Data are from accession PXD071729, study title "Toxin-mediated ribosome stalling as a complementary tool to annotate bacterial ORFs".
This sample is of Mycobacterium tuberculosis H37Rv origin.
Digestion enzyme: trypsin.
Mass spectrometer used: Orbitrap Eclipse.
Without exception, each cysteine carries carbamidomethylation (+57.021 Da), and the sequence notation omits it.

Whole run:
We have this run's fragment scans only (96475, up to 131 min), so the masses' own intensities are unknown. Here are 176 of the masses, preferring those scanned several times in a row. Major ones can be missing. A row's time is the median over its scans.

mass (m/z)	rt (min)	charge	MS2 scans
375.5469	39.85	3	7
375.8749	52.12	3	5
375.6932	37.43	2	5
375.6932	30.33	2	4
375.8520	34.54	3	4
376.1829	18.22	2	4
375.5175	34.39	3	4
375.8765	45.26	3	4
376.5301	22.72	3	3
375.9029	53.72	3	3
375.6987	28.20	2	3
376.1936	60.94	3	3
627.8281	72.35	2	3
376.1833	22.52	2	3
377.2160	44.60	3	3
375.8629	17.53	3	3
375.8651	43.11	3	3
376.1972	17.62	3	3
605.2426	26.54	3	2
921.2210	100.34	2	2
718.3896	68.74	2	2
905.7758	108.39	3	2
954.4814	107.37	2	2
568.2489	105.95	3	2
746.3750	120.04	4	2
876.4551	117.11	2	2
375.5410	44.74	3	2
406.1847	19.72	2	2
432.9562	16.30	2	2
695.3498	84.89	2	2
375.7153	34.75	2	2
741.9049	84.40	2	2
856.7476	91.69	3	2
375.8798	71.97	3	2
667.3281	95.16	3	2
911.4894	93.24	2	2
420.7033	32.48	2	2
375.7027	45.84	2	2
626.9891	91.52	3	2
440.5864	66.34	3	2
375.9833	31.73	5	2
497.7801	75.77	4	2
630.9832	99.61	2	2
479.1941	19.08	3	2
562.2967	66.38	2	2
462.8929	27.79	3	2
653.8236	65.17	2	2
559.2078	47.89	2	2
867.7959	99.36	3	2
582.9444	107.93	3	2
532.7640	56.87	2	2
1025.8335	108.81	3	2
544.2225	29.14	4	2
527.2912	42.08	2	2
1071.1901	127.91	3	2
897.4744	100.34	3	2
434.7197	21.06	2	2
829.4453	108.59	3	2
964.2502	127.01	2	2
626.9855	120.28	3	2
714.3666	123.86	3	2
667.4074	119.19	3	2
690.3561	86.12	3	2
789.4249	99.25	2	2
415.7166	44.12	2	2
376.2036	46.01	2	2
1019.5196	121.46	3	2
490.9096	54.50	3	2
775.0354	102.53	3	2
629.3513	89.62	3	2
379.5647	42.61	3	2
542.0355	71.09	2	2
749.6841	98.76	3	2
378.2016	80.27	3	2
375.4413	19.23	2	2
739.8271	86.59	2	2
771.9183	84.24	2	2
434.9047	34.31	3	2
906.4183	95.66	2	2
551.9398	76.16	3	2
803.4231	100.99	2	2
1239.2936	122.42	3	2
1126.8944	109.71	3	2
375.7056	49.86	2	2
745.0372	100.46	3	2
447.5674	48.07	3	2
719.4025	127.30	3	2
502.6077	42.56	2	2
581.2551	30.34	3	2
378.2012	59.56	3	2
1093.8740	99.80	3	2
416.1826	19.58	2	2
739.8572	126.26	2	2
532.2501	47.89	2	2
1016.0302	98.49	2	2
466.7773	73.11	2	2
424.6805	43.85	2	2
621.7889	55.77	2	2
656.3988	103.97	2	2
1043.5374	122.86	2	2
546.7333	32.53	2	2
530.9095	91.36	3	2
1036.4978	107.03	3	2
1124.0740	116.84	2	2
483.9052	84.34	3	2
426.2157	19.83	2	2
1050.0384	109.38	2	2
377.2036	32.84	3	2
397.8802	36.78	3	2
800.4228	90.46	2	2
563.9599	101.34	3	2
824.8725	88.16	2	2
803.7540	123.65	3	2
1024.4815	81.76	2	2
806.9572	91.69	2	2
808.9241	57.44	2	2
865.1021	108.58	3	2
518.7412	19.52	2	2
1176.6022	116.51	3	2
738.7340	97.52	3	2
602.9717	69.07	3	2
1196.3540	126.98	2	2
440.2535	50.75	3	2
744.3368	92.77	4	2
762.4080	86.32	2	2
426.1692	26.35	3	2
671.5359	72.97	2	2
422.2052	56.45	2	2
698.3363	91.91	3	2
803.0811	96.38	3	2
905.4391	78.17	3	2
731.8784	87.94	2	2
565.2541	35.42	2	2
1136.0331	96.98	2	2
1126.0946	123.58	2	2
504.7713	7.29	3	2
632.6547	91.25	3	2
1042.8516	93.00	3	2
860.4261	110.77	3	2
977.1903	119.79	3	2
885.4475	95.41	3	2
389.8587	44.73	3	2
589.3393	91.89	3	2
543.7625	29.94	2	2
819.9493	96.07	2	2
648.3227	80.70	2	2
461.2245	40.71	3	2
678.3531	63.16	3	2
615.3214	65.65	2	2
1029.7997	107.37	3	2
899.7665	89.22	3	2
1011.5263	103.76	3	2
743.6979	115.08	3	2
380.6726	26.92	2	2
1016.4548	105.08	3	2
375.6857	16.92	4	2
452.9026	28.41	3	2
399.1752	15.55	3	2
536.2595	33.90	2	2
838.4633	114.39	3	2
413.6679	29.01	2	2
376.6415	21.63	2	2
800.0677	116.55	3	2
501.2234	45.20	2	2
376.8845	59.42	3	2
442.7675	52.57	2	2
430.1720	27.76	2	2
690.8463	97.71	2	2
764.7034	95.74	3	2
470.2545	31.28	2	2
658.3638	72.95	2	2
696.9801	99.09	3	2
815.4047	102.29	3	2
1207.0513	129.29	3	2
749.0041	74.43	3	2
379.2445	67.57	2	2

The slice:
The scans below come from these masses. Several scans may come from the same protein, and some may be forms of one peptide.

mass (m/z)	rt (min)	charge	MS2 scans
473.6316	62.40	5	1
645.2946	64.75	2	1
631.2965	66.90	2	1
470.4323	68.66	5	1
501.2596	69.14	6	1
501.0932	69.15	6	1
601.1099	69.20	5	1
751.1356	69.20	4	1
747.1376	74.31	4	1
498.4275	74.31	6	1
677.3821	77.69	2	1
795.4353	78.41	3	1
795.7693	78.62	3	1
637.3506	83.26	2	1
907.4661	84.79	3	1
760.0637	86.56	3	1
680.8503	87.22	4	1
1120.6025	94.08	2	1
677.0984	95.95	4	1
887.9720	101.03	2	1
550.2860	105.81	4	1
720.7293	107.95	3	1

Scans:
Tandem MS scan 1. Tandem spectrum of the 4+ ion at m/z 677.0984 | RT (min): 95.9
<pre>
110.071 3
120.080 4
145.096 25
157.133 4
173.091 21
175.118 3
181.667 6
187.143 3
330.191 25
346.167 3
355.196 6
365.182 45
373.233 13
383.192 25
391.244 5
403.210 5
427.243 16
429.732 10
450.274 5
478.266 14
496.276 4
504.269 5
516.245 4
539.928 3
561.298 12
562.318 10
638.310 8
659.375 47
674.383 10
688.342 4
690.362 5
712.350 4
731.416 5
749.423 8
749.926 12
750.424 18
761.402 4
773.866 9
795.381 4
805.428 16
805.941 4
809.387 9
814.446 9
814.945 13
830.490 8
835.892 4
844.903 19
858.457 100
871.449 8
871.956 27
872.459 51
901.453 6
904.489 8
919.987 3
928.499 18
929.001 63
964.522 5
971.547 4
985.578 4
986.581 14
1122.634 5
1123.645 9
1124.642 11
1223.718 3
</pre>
Peptide: INHVHTGGN(+0.98)SSGIVDGAALVMIGSAAAGK
Reliability: 40%
Alternative assignments: IN(+0.98)HVHTGGNSSGIVDGAALVMIGSAAAGK (confidence 40%)
The peaks do not settle the modification site.
Source protein: Putative acyltransferase Rv0859 (fadA, O53871), if the peptide is right
Peak labels for the first candidate:
110.071	immonium H
403.210	y9^2+
504.269	y6
516.245	b16^3+
539.928	b17^3+
561.298	y7
638.310	b13^2+
674.383	y8
773.866	b16^2+
805.428	y9
809.387	b17^2+
835.892	b18-H2O^2+
844.903	b18^2+
901.453	b19^2+
904.489	y10

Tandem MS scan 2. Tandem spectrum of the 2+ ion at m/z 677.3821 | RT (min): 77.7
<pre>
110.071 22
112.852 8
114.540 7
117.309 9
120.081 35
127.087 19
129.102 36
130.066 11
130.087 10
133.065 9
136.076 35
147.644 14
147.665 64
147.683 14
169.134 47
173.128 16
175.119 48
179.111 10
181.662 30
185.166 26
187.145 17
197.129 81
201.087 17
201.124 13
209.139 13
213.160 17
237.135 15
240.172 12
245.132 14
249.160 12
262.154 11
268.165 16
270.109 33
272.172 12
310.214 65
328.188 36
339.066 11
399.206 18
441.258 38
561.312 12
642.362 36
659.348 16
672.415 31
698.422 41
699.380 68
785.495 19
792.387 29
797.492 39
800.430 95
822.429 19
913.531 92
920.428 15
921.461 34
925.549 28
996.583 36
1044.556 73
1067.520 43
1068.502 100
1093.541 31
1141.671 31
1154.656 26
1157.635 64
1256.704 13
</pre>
Peptide: PVIMLTGPTPATR
Reliability: 99%
Source protein: Putative acyltransferase Rv0859 (fadA, O53871)
Peak labels:
169.134	a2
175.119	y1
197.129	b2
310.214	b3
441.258	b4
642.362	y6
699.380	y7
800.430	y8
1044.556	y10
1157.635	y11
1256.704	y12

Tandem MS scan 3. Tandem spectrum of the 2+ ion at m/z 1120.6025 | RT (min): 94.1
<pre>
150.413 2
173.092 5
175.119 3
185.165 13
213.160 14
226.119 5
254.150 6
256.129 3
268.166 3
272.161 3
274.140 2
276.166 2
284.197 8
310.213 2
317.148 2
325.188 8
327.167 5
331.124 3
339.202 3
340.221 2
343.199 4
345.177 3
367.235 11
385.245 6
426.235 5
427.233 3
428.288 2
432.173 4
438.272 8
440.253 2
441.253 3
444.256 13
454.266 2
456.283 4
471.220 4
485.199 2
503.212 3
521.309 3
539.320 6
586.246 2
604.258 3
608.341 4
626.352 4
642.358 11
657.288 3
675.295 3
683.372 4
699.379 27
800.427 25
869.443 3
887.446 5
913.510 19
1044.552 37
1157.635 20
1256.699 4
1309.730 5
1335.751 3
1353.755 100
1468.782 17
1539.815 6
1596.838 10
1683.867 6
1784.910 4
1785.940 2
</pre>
Against scan 2, this peptide measures about 886.44 Da heavier. The peaks in common include that scan's y1, y6, y7, y8, y10, y11 and y12.
Peptide: IVATATSGADPVIMLTGPTPATR
Reliability: 99%
Source protein: Putative acyltransferase Rv0859 (fadA, O53871)
Peak labels:
173.092	AT internal
175.119	y1
185.165	a2
213.160	b2
254.150	VAT-H2O internal
256.129	TGP internal
272.161	VAT internal
274.140	TAT internal
276.166	y2
284.197	b3
310.213	PVI internal
317.148	ATSG internal
331.124	SGAD internal
343.199	VATA internal
345.177	ATAT internal
367.235	b4-H2O
385.245	b4
427.233	y4-NH3
428.288	a5
438.272	b5-H2O
441.253	PVIM internal
444.256	y4
456.283	b5
539.320	b6-H2O
626.352	b7-H2O
642.358	y6
683.372	b8-H2O
699.379	y7
800.427	y8
869.443	b10-H2O
887.446	b10
913.510	y9
1044.552	y10
1157.635	y11
1256.699	y12
1335.751	y13-H2O
1353.755	y13
1468.782	y14
1539.815	y15
1596.838	y16
1683.867	y17
1784.910	y18

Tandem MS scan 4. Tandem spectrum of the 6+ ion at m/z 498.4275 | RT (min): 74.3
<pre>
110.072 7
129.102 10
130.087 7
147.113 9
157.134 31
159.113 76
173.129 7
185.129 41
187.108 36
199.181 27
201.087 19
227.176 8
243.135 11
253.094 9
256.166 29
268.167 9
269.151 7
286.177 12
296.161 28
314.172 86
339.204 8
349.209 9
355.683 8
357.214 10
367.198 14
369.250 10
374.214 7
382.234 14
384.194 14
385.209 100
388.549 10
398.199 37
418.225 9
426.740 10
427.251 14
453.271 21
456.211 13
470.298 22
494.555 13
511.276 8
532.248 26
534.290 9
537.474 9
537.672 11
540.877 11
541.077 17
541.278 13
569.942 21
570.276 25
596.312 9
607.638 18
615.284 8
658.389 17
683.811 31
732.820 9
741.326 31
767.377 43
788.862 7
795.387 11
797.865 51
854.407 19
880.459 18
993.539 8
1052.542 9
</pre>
Peptide: SVVPVRDQNGLLILDHDEHMRPDTTK
Reliability: 90%
Source protein: Putative acyltransferase Rv0859 (fadA, O53871)
Peak labels:
110.072	immonium H
129.102	y1-H2O
130.087	y1-NH3
147.113	y1
159.113	a2
187.108	b2
268.167	b3-H2O
286.177	b3
349.209	y3
456.211	y11^3+
494.555	y12^3+
532.248	y13^3+
569.942	y14^3+
570.276	y14^3+ iso1
596.312	PVRDQ internal
607.638	y15^3+
615.284	y10^2+
683.811	y11^2+
732.820	y12-NH3^2+
741.326	y12^2+
788.862	y13-H2O^2+
797.865	y13^2+
854.407	y14^2+
1052.542	b10

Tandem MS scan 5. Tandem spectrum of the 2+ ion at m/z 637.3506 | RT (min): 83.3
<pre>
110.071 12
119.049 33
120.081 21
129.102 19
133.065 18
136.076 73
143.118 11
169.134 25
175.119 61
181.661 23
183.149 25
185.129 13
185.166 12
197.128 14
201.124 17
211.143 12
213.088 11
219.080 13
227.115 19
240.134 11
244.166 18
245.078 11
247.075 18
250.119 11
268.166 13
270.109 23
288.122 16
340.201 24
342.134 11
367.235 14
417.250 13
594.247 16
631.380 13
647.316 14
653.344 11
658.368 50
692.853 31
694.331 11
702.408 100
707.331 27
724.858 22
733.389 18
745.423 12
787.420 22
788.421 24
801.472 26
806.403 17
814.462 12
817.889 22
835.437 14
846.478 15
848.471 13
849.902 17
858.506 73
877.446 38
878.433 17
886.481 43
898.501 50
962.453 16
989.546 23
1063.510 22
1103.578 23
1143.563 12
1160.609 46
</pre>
Peptide: IGGGMGVATIIER
Reliability: 99%
Source protein: Putative acyltransferase Rv0859 (fadA, O53871)
Peak labels:
143.118	a2
175.119	y1
417.250	y3
631.380	y5
702.408	y6
801.472	y7
858.506	y8
989.546	y9
1103.578	y11
1143.563	y12-NH3
1160.609	y12

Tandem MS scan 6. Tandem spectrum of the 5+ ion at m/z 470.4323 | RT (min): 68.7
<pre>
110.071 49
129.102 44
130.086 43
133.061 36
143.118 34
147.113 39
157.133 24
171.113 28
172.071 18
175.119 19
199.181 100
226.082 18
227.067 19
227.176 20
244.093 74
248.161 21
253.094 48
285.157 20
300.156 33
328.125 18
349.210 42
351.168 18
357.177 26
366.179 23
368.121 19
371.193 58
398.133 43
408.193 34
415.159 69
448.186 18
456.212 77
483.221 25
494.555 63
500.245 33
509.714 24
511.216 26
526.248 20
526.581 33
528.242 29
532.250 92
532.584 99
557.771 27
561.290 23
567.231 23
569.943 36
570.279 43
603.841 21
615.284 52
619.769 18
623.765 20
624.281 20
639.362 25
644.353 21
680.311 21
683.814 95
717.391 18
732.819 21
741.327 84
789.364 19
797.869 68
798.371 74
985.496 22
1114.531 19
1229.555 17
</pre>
Compared with scan 4, the neutral mass is about 637.40 Da lighter. Shared peaks include that scan's y10^2+, y11^2+, y11^3+, y12^2+, y12^3+, y13^2+, y13^3+ and y14^3+.
Peptide: DQNGLLILDHDEHMRPDTTK
Reliability: 99%
Source protein: Putative acyltransferase Rv0859 (fadA, O53871)
Peak labels:
110.071	immonium H
129.102	y1-H2O
130.086	y1-NH3
143.118	GL-CO internal
147.113	y1
171.113	GL internal
172.071	NG internal
199.181	LL-CO internal
226.082	b2-H2O
227.067	b2-NH3
227.176	LL internal
244.093	b2
248.161	y2
253.094	DH internal
285.157	NGL internal
349.210	y3
366.179	LDH internal
368.121	DHD internal
398.133	b4-NH3
415.159	b4
456.212	y11^3+
494.555	y12^3+
500.245	a5
511.216	b5-NH3
528.242	b5
532.250	y13^3+
532.584	y13^3+ iso1
557.771	y9^2+
561.290	y5
569.943	y14^3+
570.279	y14^3+ iso1
615.284	y10^2+
683.814	y11^2+
717.391	y6
732.819	y12-NH3^2+
741.327	y12^2+
789.364	y13-NH3^2+
797.869	y13^2+
798.371	y13^2+ iso1
985.496	y8
1114.531	y9
1229.555	y10

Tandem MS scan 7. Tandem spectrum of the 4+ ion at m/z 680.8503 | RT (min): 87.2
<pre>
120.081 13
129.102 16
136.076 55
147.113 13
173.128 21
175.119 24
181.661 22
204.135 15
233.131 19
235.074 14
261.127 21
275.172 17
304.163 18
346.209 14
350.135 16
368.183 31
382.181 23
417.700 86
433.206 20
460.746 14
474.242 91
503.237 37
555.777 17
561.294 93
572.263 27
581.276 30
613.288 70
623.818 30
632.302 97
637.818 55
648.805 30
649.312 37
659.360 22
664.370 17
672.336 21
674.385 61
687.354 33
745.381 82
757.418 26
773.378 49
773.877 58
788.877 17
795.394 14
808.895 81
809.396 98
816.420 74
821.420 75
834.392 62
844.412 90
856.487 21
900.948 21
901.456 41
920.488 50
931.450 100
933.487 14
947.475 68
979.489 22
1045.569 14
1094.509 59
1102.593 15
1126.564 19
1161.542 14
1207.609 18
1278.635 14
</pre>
Peptide: INHVHTGGNSSGIVDGAALVM(+15.99)IGSAAAGK
Reliability: 99%
Source protein: Putative acyltransferase Rv0859 (fadA, O53871)
Peak labels:
129.102	y1-H2O
147.113	y1
204.135	y2
275.172	y3
346.209	y4
460.746	y10^2+
561.294	y7
572.263	b12-H2O^2+
581.276	b12^2+
637.818	b13^2+
674.385	y8
687.354	b14^2+
757.418	y9-CH4SO
773.378	b16^2+
773.877	b16^2+ iso1
808.895	b17^2+
809.396	b17^2+ iso1
816.420	b8
821.420	y9
844.412	b18^2+
856.487	y10-CH4SO
900.948	b19^2+
901.456	b19^2+ iso1
920.488	y10
1161.542	b12
1278.635	b28-H2O^2+
Probable co-eluting peptide: HIHDPYALYDALAQEER, 3+, precursor 681.00. Ions: y1 175.119, y2 304.163, y3 433.206, b4 503.237, y5 632.302, y6 745.381, b7 834.392, y8 931.450, b8 947.475, y9 1094.509

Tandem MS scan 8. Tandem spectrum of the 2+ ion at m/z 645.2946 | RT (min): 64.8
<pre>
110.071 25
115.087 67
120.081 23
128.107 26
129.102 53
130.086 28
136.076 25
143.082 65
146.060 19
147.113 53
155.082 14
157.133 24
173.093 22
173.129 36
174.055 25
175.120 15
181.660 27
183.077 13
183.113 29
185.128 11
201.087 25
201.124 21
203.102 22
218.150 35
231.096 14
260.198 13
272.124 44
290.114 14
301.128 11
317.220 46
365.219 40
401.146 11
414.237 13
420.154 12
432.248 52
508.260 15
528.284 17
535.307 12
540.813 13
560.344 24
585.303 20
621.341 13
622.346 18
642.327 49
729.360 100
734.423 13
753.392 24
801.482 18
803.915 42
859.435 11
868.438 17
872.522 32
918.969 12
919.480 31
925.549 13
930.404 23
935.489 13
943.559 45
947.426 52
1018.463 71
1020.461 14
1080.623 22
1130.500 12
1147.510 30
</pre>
Peptide: AAEAW(+31.99)SGGYFAK
Reliability: 90%
Source protein: Putative acyltransferase Rv0859 (fadA, O53871)
Peak labels:
115.087	a2
120.081	immonium F
129.102	y1-H2O
130.086	y1-NH3
136.076	immonium Y
143.082	b2
147.113	y1
173.093	AE-CO internal
183.077	AE-H2O internal
201.087	AE internal
201.124	y2-NH3
218.150	y2
272.124	b3
290.114	AW(+31.99) internal
365.219	y3
420.154	W(+31.99)SGG internal
528.284	y4
585.303	y5
642.327	y6
729.360	y7
930.404	y8-NH3
947.426	y8
1018.463	y9
1147.510	y10

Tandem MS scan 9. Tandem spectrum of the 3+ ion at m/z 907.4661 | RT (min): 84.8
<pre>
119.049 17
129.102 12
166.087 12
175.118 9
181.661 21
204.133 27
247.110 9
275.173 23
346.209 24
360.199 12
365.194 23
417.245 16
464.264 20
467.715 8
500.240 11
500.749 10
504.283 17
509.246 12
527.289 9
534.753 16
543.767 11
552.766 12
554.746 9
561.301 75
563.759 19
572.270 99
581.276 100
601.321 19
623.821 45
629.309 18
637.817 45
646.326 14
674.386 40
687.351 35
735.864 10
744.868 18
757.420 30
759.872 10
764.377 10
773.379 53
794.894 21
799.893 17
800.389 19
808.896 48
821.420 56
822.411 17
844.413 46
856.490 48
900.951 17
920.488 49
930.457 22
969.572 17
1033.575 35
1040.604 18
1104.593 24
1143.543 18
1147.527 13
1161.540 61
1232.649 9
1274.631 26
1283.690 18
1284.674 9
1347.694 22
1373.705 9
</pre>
Same neutral mass as scan 7, in a different charge state, but 2 min earlier. Recurring here: that scan's b19^2+, y2, y3, y4, y7, y8, y9 and y10.
Peptide: INHVHTGGNSSGIVDGAALVM(+15.99)IGSAAAGK
Reliability: 99%
Source protein: Putative acyltransferase Rv0859 (fadA, O53871)
Peak labels:
129.102	y1-H2O
204.133	y2
247.110	VM(+15.99) internal
275.173	y3
346.209	y4
365.194	b3
417.245	y5
464.264	b4
500.240	b10-H2O^2+
504.283	y6
509.246	b10^2+
543.767	b11-H2O^2+
552.766	b11^2+
561.301	y7
572.270	b12-H2O^2+
581.276	b12^2+
601.321	b5
629.309	b13-NH3^2+
637.817	b13^2+
674.386	y8
687.351	b14^2+
735.864	b15-H2O^2+
744.868	b15^2+
757.420	y9-CH4SO
764.377	b16-H2O^2+
773.379	b16^2+
799.893	b17-H2O^2+
800.389	b17-NH3^2+
808.896	b17^2+
821.420	y9
844.413	b18^2+
856.490	y10-CH4SO
900.951	b19^2+
920.488	y10
930.457	b9
969.572	y11-CH4SO
1033.575	y11
1143.543	b12-H2O
1161.540	b12
1274.631	b13
1347.694	y15
1373.705	b14

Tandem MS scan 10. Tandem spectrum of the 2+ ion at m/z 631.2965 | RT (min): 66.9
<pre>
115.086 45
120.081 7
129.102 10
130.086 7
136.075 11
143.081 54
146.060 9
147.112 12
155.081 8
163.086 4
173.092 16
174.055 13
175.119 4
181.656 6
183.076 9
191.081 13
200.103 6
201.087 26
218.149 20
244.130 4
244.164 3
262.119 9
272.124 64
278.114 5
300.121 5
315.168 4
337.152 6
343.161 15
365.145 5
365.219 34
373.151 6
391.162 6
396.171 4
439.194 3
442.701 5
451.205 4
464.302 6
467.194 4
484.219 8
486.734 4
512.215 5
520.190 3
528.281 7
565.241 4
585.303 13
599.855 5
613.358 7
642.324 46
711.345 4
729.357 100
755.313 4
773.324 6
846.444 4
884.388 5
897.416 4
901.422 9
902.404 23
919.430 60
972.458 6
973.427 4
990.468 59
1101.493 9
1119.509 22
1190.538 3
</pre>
Against scan 8, this peptide measures about 28.00 Da lighter. Recurring here: scan 8's b3, y1, y2, y3, y4, y5, y6 and y7. Moved by the same mass: that scan's y8 to 919.430, y9 to 990.468, y10 to 1119.509.
Peptide: AAEAW(+3.99)SGGYFAK
Reliability: 90%
Source protein: Putative acyltransferase Rv0859 (fadA, O53871)
Peak labels:
115.086	a2
120.081	immonium F
129.102	y1-H2O
130.086	y1-NH3
136.075	immonium Y
143.081	b2
147.112	y1
173.092	AE-CO internal
183.076	AE-H2O internal
201.087	AE internal
218.149	y2
244.130	a3
262.119	AW(+3.99) internal
272.124	b3
278.114	W(+3.99)S internal
315.168	a4
343.161	b4
365.145	SGGY internal
365.219	y3
373.151	EAW(+3.99)-H2O internal
391.162	EAW(+3.99) internal
439.194	GYFA internal
486.734	y9-H2O^2+
528.281	y4
585.303	y5
642.324	y6
711.345	y7-H2O
729.357	y7
901.422	y8-H2O
902.404	y8-NH3
919.430	y8
972.458	y9-H2O
990.468	y9
1101.493	y10-H2O
1119.509	y10
1190.538	y11

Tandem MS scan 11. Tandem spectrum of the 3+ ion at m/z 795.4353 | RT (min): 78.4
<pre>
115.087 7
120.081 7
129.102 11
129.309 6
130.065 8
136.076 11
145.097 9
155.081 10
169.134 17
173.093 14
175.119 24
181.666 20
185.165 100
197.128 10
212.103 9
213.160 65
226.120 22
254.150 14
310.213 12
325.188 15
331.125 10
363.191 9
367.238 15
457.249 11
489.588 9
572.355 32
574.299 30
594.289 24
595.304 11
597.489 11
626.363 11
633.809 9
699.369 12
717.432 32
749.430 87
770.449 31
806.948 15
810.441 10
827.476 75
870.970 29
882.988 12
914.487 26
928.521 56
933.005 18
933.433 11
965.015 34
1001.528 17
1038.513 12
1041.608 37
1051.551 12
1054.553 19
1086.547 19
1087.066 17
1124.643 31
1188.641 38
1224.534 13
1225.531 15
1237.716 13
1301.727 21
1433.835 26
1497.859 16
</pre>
Against scan 3, the neutral mass is about 144.09 Da heavier. The peaks in common include that scan's b2. Moved by the same mass: scan 3's y10 to 1188.641 (y11 here), y11 to 1301.727 (y12 here), y13 to 1497.859 (y14 here).
Peptide: IVATATSGADPVIM(+15.99)LTGPTPATRK
Reliability: 99%
Source protein: Putative acyltransferase Rv0859 (fadA, O53871)
Peak labels:
129.102	y1-H2O
145.097	AT-CO internal
155.081	GP internal
169.134	PV-CO internal
173.093	AT internal
185.165	a2
197.128	PV internal
213.160	b2
310.213	PVI internal
331.125	SGAD internal
367.238	b4-H2O
457.249	PVIM(+15.99) internal
572.355	y5
717.432	y14-CH4SO^2+
749.430	y14^2+
770.449	y7
806.948	y15^2+
810.441	y8-NH3
827.476	y8
870.970	y17^2+
914.487	y18^2+
928.521	y9
965.015	y19^2+
1041.608	y10
1124.643	y11-CH4SO
1188.641	y11
1301.727	y12
1497.859	y14

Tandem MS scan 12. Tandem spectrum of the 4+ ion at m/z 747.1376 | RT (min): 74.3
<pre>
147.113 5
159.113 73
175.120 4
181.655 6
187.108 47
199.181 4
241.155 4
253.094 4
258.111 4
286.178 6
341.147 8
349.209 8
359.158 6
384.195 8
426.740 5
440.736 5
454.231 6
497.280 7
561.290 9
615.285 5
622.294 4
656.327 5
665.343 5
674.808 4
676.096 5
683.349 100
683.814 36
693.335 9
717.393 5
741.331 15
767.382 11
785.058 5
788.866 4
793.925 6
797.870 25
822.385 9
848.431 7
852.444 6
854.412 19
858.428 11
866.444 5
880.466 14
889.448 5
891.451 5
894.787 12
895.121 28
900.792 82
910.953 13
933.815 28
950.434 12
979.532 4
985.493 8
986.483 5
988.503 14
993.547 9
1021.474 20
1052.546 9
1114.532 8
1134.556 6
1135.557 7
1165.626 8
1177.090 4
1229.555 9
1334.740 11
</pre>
The same neutral mass as scan 4, in a different charge state and at about the same time. Shared peaks include scan 4's b10, y1, y3, y10^2+, y11^2+, y12^2+, y13^2+ and y14^2+.
Peptide: SVVPVRDQNGLLILDHDEHMRPDTTK
Reliability: 99%
Source protein: Putative acyltransferase Rv0859 (fadA, O53871)
Peak labels:
147.113	y1
159.113	a2
187.108	b2
253.094	DH internal
286.178	b3
349.209	y3
561.290	y5
615.285	y10^2+
674.808	y11-H2O^2+
683.814	y11^2+
717.393	y6
741.331	y12^2+
788.866	y13-H2O^2+
797.870	y13^2+
848.431	y7
854.412	y14^2+
900.792	y23^3+
910.953	y15^2+
933.815	y24^3+
985.493	y8
1052.546	b10
1114.532	y9
1165.626	b11
1229.555	y10

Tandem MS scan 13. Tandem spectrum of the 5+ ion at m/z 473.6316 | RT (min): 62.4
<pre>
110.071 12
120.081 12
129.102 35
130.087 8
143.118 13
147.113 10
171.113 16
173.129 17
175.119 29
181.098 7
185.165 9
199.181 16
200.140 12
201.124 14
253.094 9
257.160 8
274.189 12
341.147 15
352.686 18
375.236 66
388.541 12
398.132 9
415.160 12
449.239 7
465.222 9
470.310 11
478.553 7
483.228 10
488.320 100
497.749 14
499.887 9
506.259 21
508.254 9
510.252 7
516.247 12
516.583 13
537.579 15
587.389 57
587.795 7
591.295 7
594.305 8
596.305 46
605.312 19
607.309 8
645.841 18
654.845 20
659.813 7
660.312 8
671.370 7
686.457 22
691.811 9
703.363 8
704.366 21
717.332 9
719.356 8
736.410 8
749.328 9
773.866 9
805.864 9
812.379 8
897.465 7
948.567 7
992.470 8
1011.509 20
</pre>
Against scan 6, the neutral mass is about 16.00 Da heavier. The peaks in common include that scan's b4 and y1. Moved by the same mass, divided by the ion's charge: scan 6's y11^2+ to 691.811, y12^2+ to 749.328, y12^3+ to 499.887, y13^2+ to 805.864, y13^3+ to 537.579.
Peptide: DQNGLLILDHDEHM(+15.99)RPDTTK
Reliability: 90%
Source protein: Putative acyltransferase Rv0859 (fadA, O53871)
Peak labels:
110.071	immonium H
129.102	y1-H2O
130.087	y1-NH3
147.113	y1
398.132	b4-NH3
415.160	b4
499.887	y12^3+
537.579	y13^3+
659.813	y11-CH4SO^2+
660.312	y11-CH4SO^2+ iso1
691.811	y11^2+
736.410	b7-H2O
749.328	y12^2+
773.866	y13-CH4SO^2+
805.864	y13^2+
Probable co-eluting peptide: AKVEKDPENPTVVLTVR, 4+, precursor 474.52. Ions: y1 175.119, b2 200.140, y2 274.189, y3 375.236, y4 488.320, y5 587.389, b6 671.370, y6 686.457, b8 897.465, b9 1011.509

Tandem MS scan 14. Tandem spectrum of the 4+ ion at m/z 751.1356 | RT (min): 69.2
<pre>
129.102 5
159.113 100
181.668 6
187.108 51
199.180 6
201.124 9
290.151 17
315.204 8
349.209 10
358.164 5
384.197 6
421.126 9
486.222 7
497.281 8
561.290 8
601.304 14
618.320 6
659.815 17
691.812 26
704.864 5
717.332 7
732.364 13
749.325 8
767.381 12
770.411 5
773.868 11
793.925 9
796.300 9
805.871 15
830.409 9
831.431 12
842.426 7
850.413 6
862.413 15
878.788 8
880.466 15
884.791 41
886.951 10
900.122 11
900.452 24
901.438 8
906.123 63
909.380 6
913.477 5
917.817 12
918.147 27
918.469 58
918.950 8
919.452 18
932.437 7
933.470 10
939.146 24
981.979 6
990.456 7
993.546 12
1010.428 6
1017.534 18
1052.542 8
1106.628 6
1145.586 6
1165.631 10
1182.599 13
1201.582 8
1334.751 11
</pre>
Compared with scan 4, the neutral mass is about 15.99 Da heavier. Shared peaks include that scan's b2, b10 and y3. Moved by the same mass, divided by the ion's charge: scan 4's y11^2+ to 691.812, y12^2+ to 749.325, y13^2+ to 805.871, y14^2+ to 862.413.
Peptide: SVVPVRDQNGLLILDHDEHM(+15.99)RPDTTK
Reliability: 90%
Source protein: Putative acyltransferase Rv0859 (fadA, O53871)
Peak labels:
129.102	y1-H2O
159.113	a2
187.108	b2
349.209	y3
561.290	y5
659.815	y11-CH4SO^2+
691.812	y11^2+
749.325	y12^2+
773.868	y13-CH4SO^2+
805.871	y13^2+
830.409	y14-CH4SO^2+
862.413	y14^2+
886.951	y15-CH4SO^2+
906.123	y23^3+
918.950	y15^2+
939.146	y24^3+
1052.542	b10
1165.631	b11
Probable co-eluting peptide: DIEQVSVNGLSDAR, 2+, precursor 751.88. Ions: b3 358.164, b4 486.222, y6 618.320, y7 732.364, y8 831.431, y9 918.469, y10 1017.534, y11 1145.586

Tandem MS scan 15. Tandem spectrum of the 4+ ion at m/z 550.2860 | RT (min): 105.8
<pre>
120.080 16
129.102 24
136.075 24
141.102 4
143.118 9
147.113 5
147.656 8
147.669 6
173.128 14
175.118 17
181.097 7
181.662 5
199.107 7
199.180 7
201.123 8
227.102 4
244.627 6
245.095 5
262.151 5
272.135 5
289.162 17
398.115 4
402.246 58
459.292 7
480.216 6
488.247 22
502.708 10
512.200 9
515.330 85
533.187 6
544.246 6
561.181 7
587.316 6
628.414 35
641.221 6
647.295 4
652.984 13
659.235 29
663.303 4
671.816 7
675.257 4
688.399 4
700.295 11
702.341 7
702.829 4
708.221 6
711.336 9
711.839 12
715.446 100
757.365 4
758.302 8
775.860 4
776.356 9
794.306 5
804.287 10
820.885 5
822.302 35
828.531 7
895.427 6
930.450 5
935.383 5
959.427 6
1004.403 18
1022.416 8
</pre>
Peptide: LKPAFEGLAALGGFDDVALQK, carrying a calcium ion in place of two protons (+37.947 Da) at an undetermined site
Reliability: 40%
Source protein: Putative acyltransferase Rv0859 (fadA, O53871), if the peptide is right
Peak labels:
120.080	immonium F
129.102	y1-H2O
147.113	y1
459.292	y4
544.246	y10^2+
663.303	y13-NH3^2+
671.816	y13^2+
711.336	y6
820.885	b16^2+
930.450	y18^2+

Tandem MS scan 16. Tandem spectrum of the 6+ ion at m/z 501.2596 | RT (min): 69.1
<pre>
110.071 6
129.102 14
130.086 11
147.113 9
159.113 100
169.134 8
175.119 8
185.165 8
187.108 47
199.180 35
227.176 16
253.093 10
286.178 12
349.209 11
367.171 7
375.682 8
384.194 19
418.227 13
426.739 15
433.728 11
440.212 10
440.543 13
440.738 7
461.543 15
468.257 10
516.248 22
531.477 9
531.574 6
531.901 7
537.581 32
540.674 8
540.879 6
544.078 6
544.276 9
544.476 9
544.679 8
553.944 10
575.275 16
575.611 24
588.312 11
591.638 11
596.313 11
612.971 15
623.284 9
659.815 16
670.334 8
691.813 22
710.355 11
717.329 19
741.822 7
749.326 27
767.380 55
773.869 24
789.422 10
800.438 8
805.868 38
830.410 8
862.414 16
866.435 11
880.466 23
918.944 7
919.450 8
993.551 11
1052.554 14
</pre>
Peptide: SVVPVRDQNGLLILDHDEHM(+15.99)RPDTTK as its M+1 isotope
Reliability: 90%
Source protein: Putative acyltransferase Rv0859 (fadA, O53871)
Peak labels:
110.071	immonium H
129.102	y1-H2O
130.086	y1-NH3
147.113	y1
159.113	a2
187.108	b2
199.180	LL-CO internal
227.176	LL internal
253.093	DH internal
286.178	b3
349.209	y3
461.543	y11^3+
468.257	PVRD internal
537.581	y13^3+
575.275	y14^3+
575.611	y14^3+ iso1
596.313	PVRDQ internal
612.971	y15^3+
623.284	y10^2+
659.815	y11-CH4SO^2+
691.813	y11^2+
710.355	PVRDQN internal
717.329	y12-CH4SO^2+
749.326	y12^2+
773.869	y13-CH4SO^2+
805.868	y13^2+
830.410	y14-CH4SO^2+
862.414	y14^2+
918.944	y15^2+
919.450	y15^2+ iso1
1052.554	b10

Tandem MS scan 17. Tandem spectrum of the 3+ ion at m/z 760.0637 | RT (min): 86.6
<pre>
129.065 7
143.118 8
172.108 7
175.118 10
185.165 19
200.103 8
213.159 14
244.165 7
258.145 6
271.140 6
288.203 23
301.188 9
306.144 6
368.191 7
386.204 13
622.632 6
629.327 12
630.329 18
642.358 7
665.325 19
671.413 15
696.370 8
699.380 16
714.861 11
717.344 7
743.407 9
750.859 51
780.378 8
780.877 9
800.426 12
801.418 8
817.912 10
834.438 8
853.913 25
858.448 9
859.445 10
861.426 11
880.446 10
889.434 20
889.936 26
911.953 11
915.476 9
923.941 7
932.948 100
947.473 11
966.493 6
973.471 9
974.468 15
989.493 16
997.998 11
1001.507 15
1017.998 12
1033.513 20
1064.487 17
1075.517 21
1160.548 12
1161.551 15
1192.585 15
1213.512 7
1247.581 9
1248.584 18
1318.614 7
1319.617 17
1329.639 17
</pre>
Peptide: IVATATSGADPVIM(+15.99)LTGPTPATR with a sodium ion in place of a proton (+21.982 Da); the site is not settled
Reliability: 40%
Source protein: Putative acyltransferase Rv0859 (fadA, O53871), if the peptide is right
Peak labels:
175.118	y1
185.165	a2
213.159	b2
642.358	y6
699.380	y7
800.426	y8
817.912	y16^2+
861.426	y17^2+
911.953	y18^2+
915.476	y19-CH4SO^2+
947.473	y19^2+
997.998	y20^2+
1033.513	y21^2+

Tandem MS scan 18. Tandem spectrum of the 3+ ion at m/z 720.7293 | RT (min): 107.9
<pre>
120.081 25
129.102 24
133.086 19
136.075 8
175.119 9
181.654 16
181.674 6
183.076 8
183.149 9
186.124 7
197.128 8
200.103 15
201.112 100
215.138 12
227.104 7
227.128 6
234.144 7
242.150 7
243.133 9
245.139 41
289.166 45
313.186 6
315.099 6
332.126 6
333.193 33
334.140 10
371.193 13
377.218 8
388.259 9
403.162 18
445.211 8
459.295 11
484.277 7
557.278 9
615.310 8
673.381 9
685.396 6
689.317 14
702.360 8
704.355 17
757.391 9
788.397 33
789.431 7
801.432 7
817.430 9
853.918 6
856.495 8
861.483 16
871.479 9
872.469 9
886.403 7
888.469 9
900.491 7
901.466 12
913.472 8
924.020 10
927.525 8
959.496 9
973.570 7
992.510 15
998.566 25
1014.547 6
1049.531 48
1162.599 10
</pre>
Peptide: LKPAFEGLAALGGFDDVALQK
Reliability: 90%
Source protein: Putative acyltransferase Rv0859 (fadA, O53871)
Peak labels:
120.081	immonium F
129.102	y1-H2O
197.128	b4-NH3^2+
388.259	y3
459.295	y4
673.381	y6
856.495	b8
927.525	b9
992.510	y9
998.566	b10
1049.531	y10
1162.599	y11

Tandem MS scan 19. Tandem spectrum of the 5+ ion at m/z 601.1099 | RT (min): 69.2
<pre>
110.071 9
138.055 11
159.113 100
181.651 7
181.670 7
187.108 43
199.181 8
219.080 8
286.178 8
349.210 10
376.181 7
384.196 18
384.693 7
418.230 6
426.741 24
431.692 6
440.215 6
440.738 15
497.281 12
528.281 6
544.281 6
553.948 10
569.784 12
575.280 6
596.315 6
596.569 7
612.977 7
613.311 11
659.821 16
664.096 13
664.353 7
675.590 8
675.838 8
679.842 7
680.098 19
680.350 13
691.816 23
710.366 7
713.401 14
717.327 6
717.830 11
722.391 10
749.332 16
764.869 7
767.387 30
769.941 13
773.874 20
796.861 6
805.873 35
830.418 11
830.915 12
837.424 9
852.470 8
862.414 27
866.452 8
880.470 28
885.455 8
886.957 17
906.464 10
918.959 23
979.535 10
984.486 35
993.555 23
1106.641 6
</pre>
Same neutral mass as scan 14, in a different charge state and at about the same time. Recurring here: that scan's b2, y3, y11^2+, y12^2+, y13^2+, y14^2+ and y15^2+.
Peptide: SVVPVRDQNGLLILDHDEHM(+15.99)RPDTTK
Reliability: 90%
Source protein: Putative acyltransferase Rv0859 (fadA, O53871)
Peak labels:
110.071	immonium H
159.113	a2
187.108	b2
286.178	b3
349.210	y3
575.280	y14^3+
612.977	y15^3+
613.311	y15^3+ iso1
659.821	y11-CH4SO^2+
691.816	y11^2+
710.366	PVRDQN internal
717.327	y12-CH4SO^2+
717.830	y12-CH4SO^2+ iso1
749.332	y12^2+
773.874	y13-CH4SO^2+
796.861	y13-H2O^2+
805.873	y13^2+
830.418	y14-CH4SO^2+
830.915	y14-CH4SO^2+ iso1
862.414	y14^2+
886.957	y15-CH4SO^2+
918.959	y15^2+

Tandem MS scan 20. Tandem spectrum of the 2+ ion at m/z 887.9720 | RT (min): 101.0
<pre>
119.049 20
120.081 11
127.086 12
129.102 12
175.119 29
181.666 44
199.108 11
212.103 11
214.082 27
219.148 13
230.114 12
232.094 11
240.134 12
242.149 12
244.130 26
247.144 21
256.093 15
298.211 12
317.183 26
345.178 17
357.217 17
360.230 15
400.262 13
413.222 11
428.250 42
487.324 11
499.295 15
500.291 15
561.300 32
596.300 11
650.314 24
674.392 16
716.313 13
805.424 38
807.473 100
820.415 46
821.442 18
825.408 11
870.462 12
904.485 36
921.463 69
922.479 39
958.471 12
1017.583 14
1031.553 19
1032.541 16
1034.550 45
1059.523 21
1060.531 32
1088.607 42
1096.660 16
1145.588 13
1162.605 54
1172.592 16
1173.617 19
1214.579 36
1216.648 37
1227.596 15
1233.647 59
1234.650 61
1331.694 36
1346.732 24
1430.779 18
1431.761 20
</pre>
Peptide: SSGIVDGAALVMIGSAAAGK
Reliability: 99%
Source protein: Putative acyltransferase Rv0859 (fadA, O53871)
Peak labels:
129.102	y1-H2O
212.103	SAA-H2O internal
214.082	b3-H2O
230.114	SAA internal
232.094	b3
317.183	a4
345.178	b4
500.291	y11-H2O^2+
561.300	y7
674.392	y8
805.424	y9
904.485	y10
1017.583	y11
1088.607	y12
1216.648	y14
1331.694	y15
1430.779	y16

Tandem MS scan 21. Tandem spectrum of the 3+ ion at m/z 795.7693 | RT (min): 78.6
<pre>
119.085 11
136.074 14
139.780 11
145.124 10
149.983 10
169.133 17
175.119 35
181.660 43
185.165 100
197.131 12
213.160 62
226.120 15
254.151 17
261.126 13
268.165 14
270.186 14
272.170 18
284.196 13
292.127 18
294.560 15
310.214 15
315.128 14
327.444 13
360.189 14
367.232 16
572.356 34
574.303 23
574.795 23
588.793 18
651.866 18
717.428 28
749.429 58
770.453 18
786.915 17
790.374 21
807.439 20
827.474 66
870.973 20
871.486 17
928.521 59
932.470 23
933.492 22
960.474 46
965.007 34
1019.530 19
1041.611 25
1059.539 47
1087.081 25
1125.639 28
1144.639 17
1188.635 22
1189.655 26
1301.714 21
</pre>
Peptide: IVATATSGADPVIM(+15.99)LTGPTPATRK as its M+1 isotope
Reliability: 99%
Source protein: Putative acyltransferase Rv0859 (fadA, O53871)
Peak labels:
185.165	a2
213.160	b2
261.126	IM(+15.99) internal
284.196	b3
310.214	PVI internal
367.232	b4-H2O
572.356	y5
717.428	y14-CH4SO^2+
749.429	y14^2+
770.453	y7
827.474	y8
870.973	y17^2+
928.521	y9
965.007	y19^2+
1041.611	y10
1188.635	y11
1301.714	y12

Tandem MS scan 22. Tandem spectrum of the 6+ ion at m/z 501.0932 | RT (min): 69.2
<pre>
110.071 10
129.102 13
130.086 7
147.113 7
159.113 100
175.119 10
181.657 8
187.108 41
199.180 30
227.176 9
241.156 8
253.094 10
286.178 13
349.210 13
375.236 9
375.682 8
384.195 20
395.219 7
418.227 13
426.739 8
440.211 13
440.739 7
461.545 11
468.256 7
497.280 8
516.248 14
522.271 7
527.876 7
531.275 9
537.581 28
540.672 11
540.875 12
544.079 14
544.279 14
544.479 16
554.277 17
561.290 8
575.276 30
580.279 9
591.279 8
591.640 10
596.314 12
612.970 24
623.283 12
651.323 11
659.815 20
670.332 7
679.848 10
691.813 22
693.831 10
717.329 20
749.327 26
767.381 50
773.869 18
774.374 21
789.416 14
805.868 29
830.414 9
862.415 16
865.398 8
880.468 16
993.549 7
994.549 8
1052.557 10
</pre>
The same neutral mass as scan 14, in a different charge state and at about the same time. Shared peaks include scan 14's b2, b10, y3, y5, y11^2+, y12^2+, y13^2+ and y14^2+.
Peptide: SVVPVRDQNGLLILDHDEHM(+15.99)RPDTTK
Reliability: 90%
Source protein: Putative acyltransferase Rv0859 (fadA, O53871)
Peak labels:
110.071	immonium H
129.102	y1-H2O
130.086	y1-NH3
147.113	y1
159.113	a2
187.108	b2
199.180	LL-CO internal
227.176	LL internal
253.094	DH internal
286.178	b3
349.210	y3
461.545	y11^3+
468.256	PVRD internal
537.581	y13^3+
561.290	y5
575.276	y14^3+
591.279	y10-CH4SO^2+
596.314	PVRDQ internal
612.970	y15^3+
623.283	y10^2+
659.815	y11-CH4SO^2+
691.813	y11^2+
717.329	y12-CH4SO^2+
749.327	y12^2+
773.869	y13-CH4SO^2+
774.374	y13-CH4SO^2+ iso1
805.868	y13^2+
830.414	y14-CH4SO^2+
862.415	y14^2+
1052.557	b10

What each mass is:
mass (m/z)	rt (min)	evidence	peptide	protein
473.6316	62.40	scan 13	DQNGLLILDHDEHM(+15.99)RPDTTK	fadA
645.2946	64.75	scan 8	AAEAW(+31.99)SGGYFAK	fadA
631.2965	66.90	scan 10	AAEAW(+3.99)SGGYFAK	fadA
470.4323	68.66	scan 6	DQNGLLILDHDEHMRPDTTK	fadA
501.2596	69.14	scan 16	SVVPVRDQNGLLILDHDEHM(+15.99)RPDTTK as its M+1 isotope	fadA
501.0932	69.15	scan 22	SVVPVRDQNGLLILDHDEHM(+15.99)RPDTTK	fadA
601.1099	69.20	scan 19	SVVPVRDQNGLLILDHDEHM(+15.99)RPDTTK	fadA
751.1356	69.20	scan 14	SVVPVRDQNGLLILDHDEHM(+15.99)RPDTTK	fadA
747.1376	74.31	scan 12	SVVPVRDQNGLLILDHDEHMRPDTTK	fadA
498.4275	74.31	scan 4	SVVPVRDQNGLLILDHDEHMRPDTTK	fadA
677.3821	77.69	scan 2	PVIMLTGPTPATR	fadA
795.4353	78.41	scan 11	IVATATSGADPVIM(+15.99)LTGPTPATRK	fadA
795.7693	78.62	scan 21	IVATATSGADPVIM(+15.99)LTGPTPATRK as its M+1 isotope	fadA
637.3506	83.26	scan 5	IGGGMGVATIIER	fadA
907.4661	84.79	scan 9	INHVHTGGNSSGIVDGAALVM(+15.99)IGSAAAGK	fadA
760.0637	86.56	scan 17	IVATATSGADPVIM(+15.99)LTGPTPATR with a sodium ion in place of a proton (+21.982 Da); the site is not settled (only a guess)	fadA, if the peptide is right
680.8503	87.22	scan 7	INHVHTGGNSSGIVDGAALVM(+15.99)IGSAAAGK	fadA
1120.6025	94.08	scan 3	IVATATSGADPVIMLTGPTPATR	fadA
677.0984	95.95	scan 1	INHVHTGGN(+0.98)SSGIVDGAALVMIGSAAAGK (only a guess)	fadA, if the peptide is right
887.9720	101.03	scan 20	SSGIVDGAALVMIGSAAAGK	fadA
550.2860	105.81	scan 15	LKPAFEGLAALGGFDDVALQK, carrying a calcium ion in place of two protons (+37.947 Da) at an undetermined site (only a guess)	fadA, if the peptide is right
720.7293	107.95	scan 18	LKPAFEGLAALGGFDDVALQK	fadA

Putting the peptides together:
- Scans 2, 3, 4, 5, 6, 7, 8, 9, 10, 11, 12, 13, 14, 16, 18, 19, 20, 21 and 22: 10 peptides of Putative acyltransferase Rv0859 (fadA, O53871). These scans cover residues 178-215, 221-241, 248-276, 286-309 and 390-402 of its 403 residues. Scans 1, 15 and 17 may belong here too.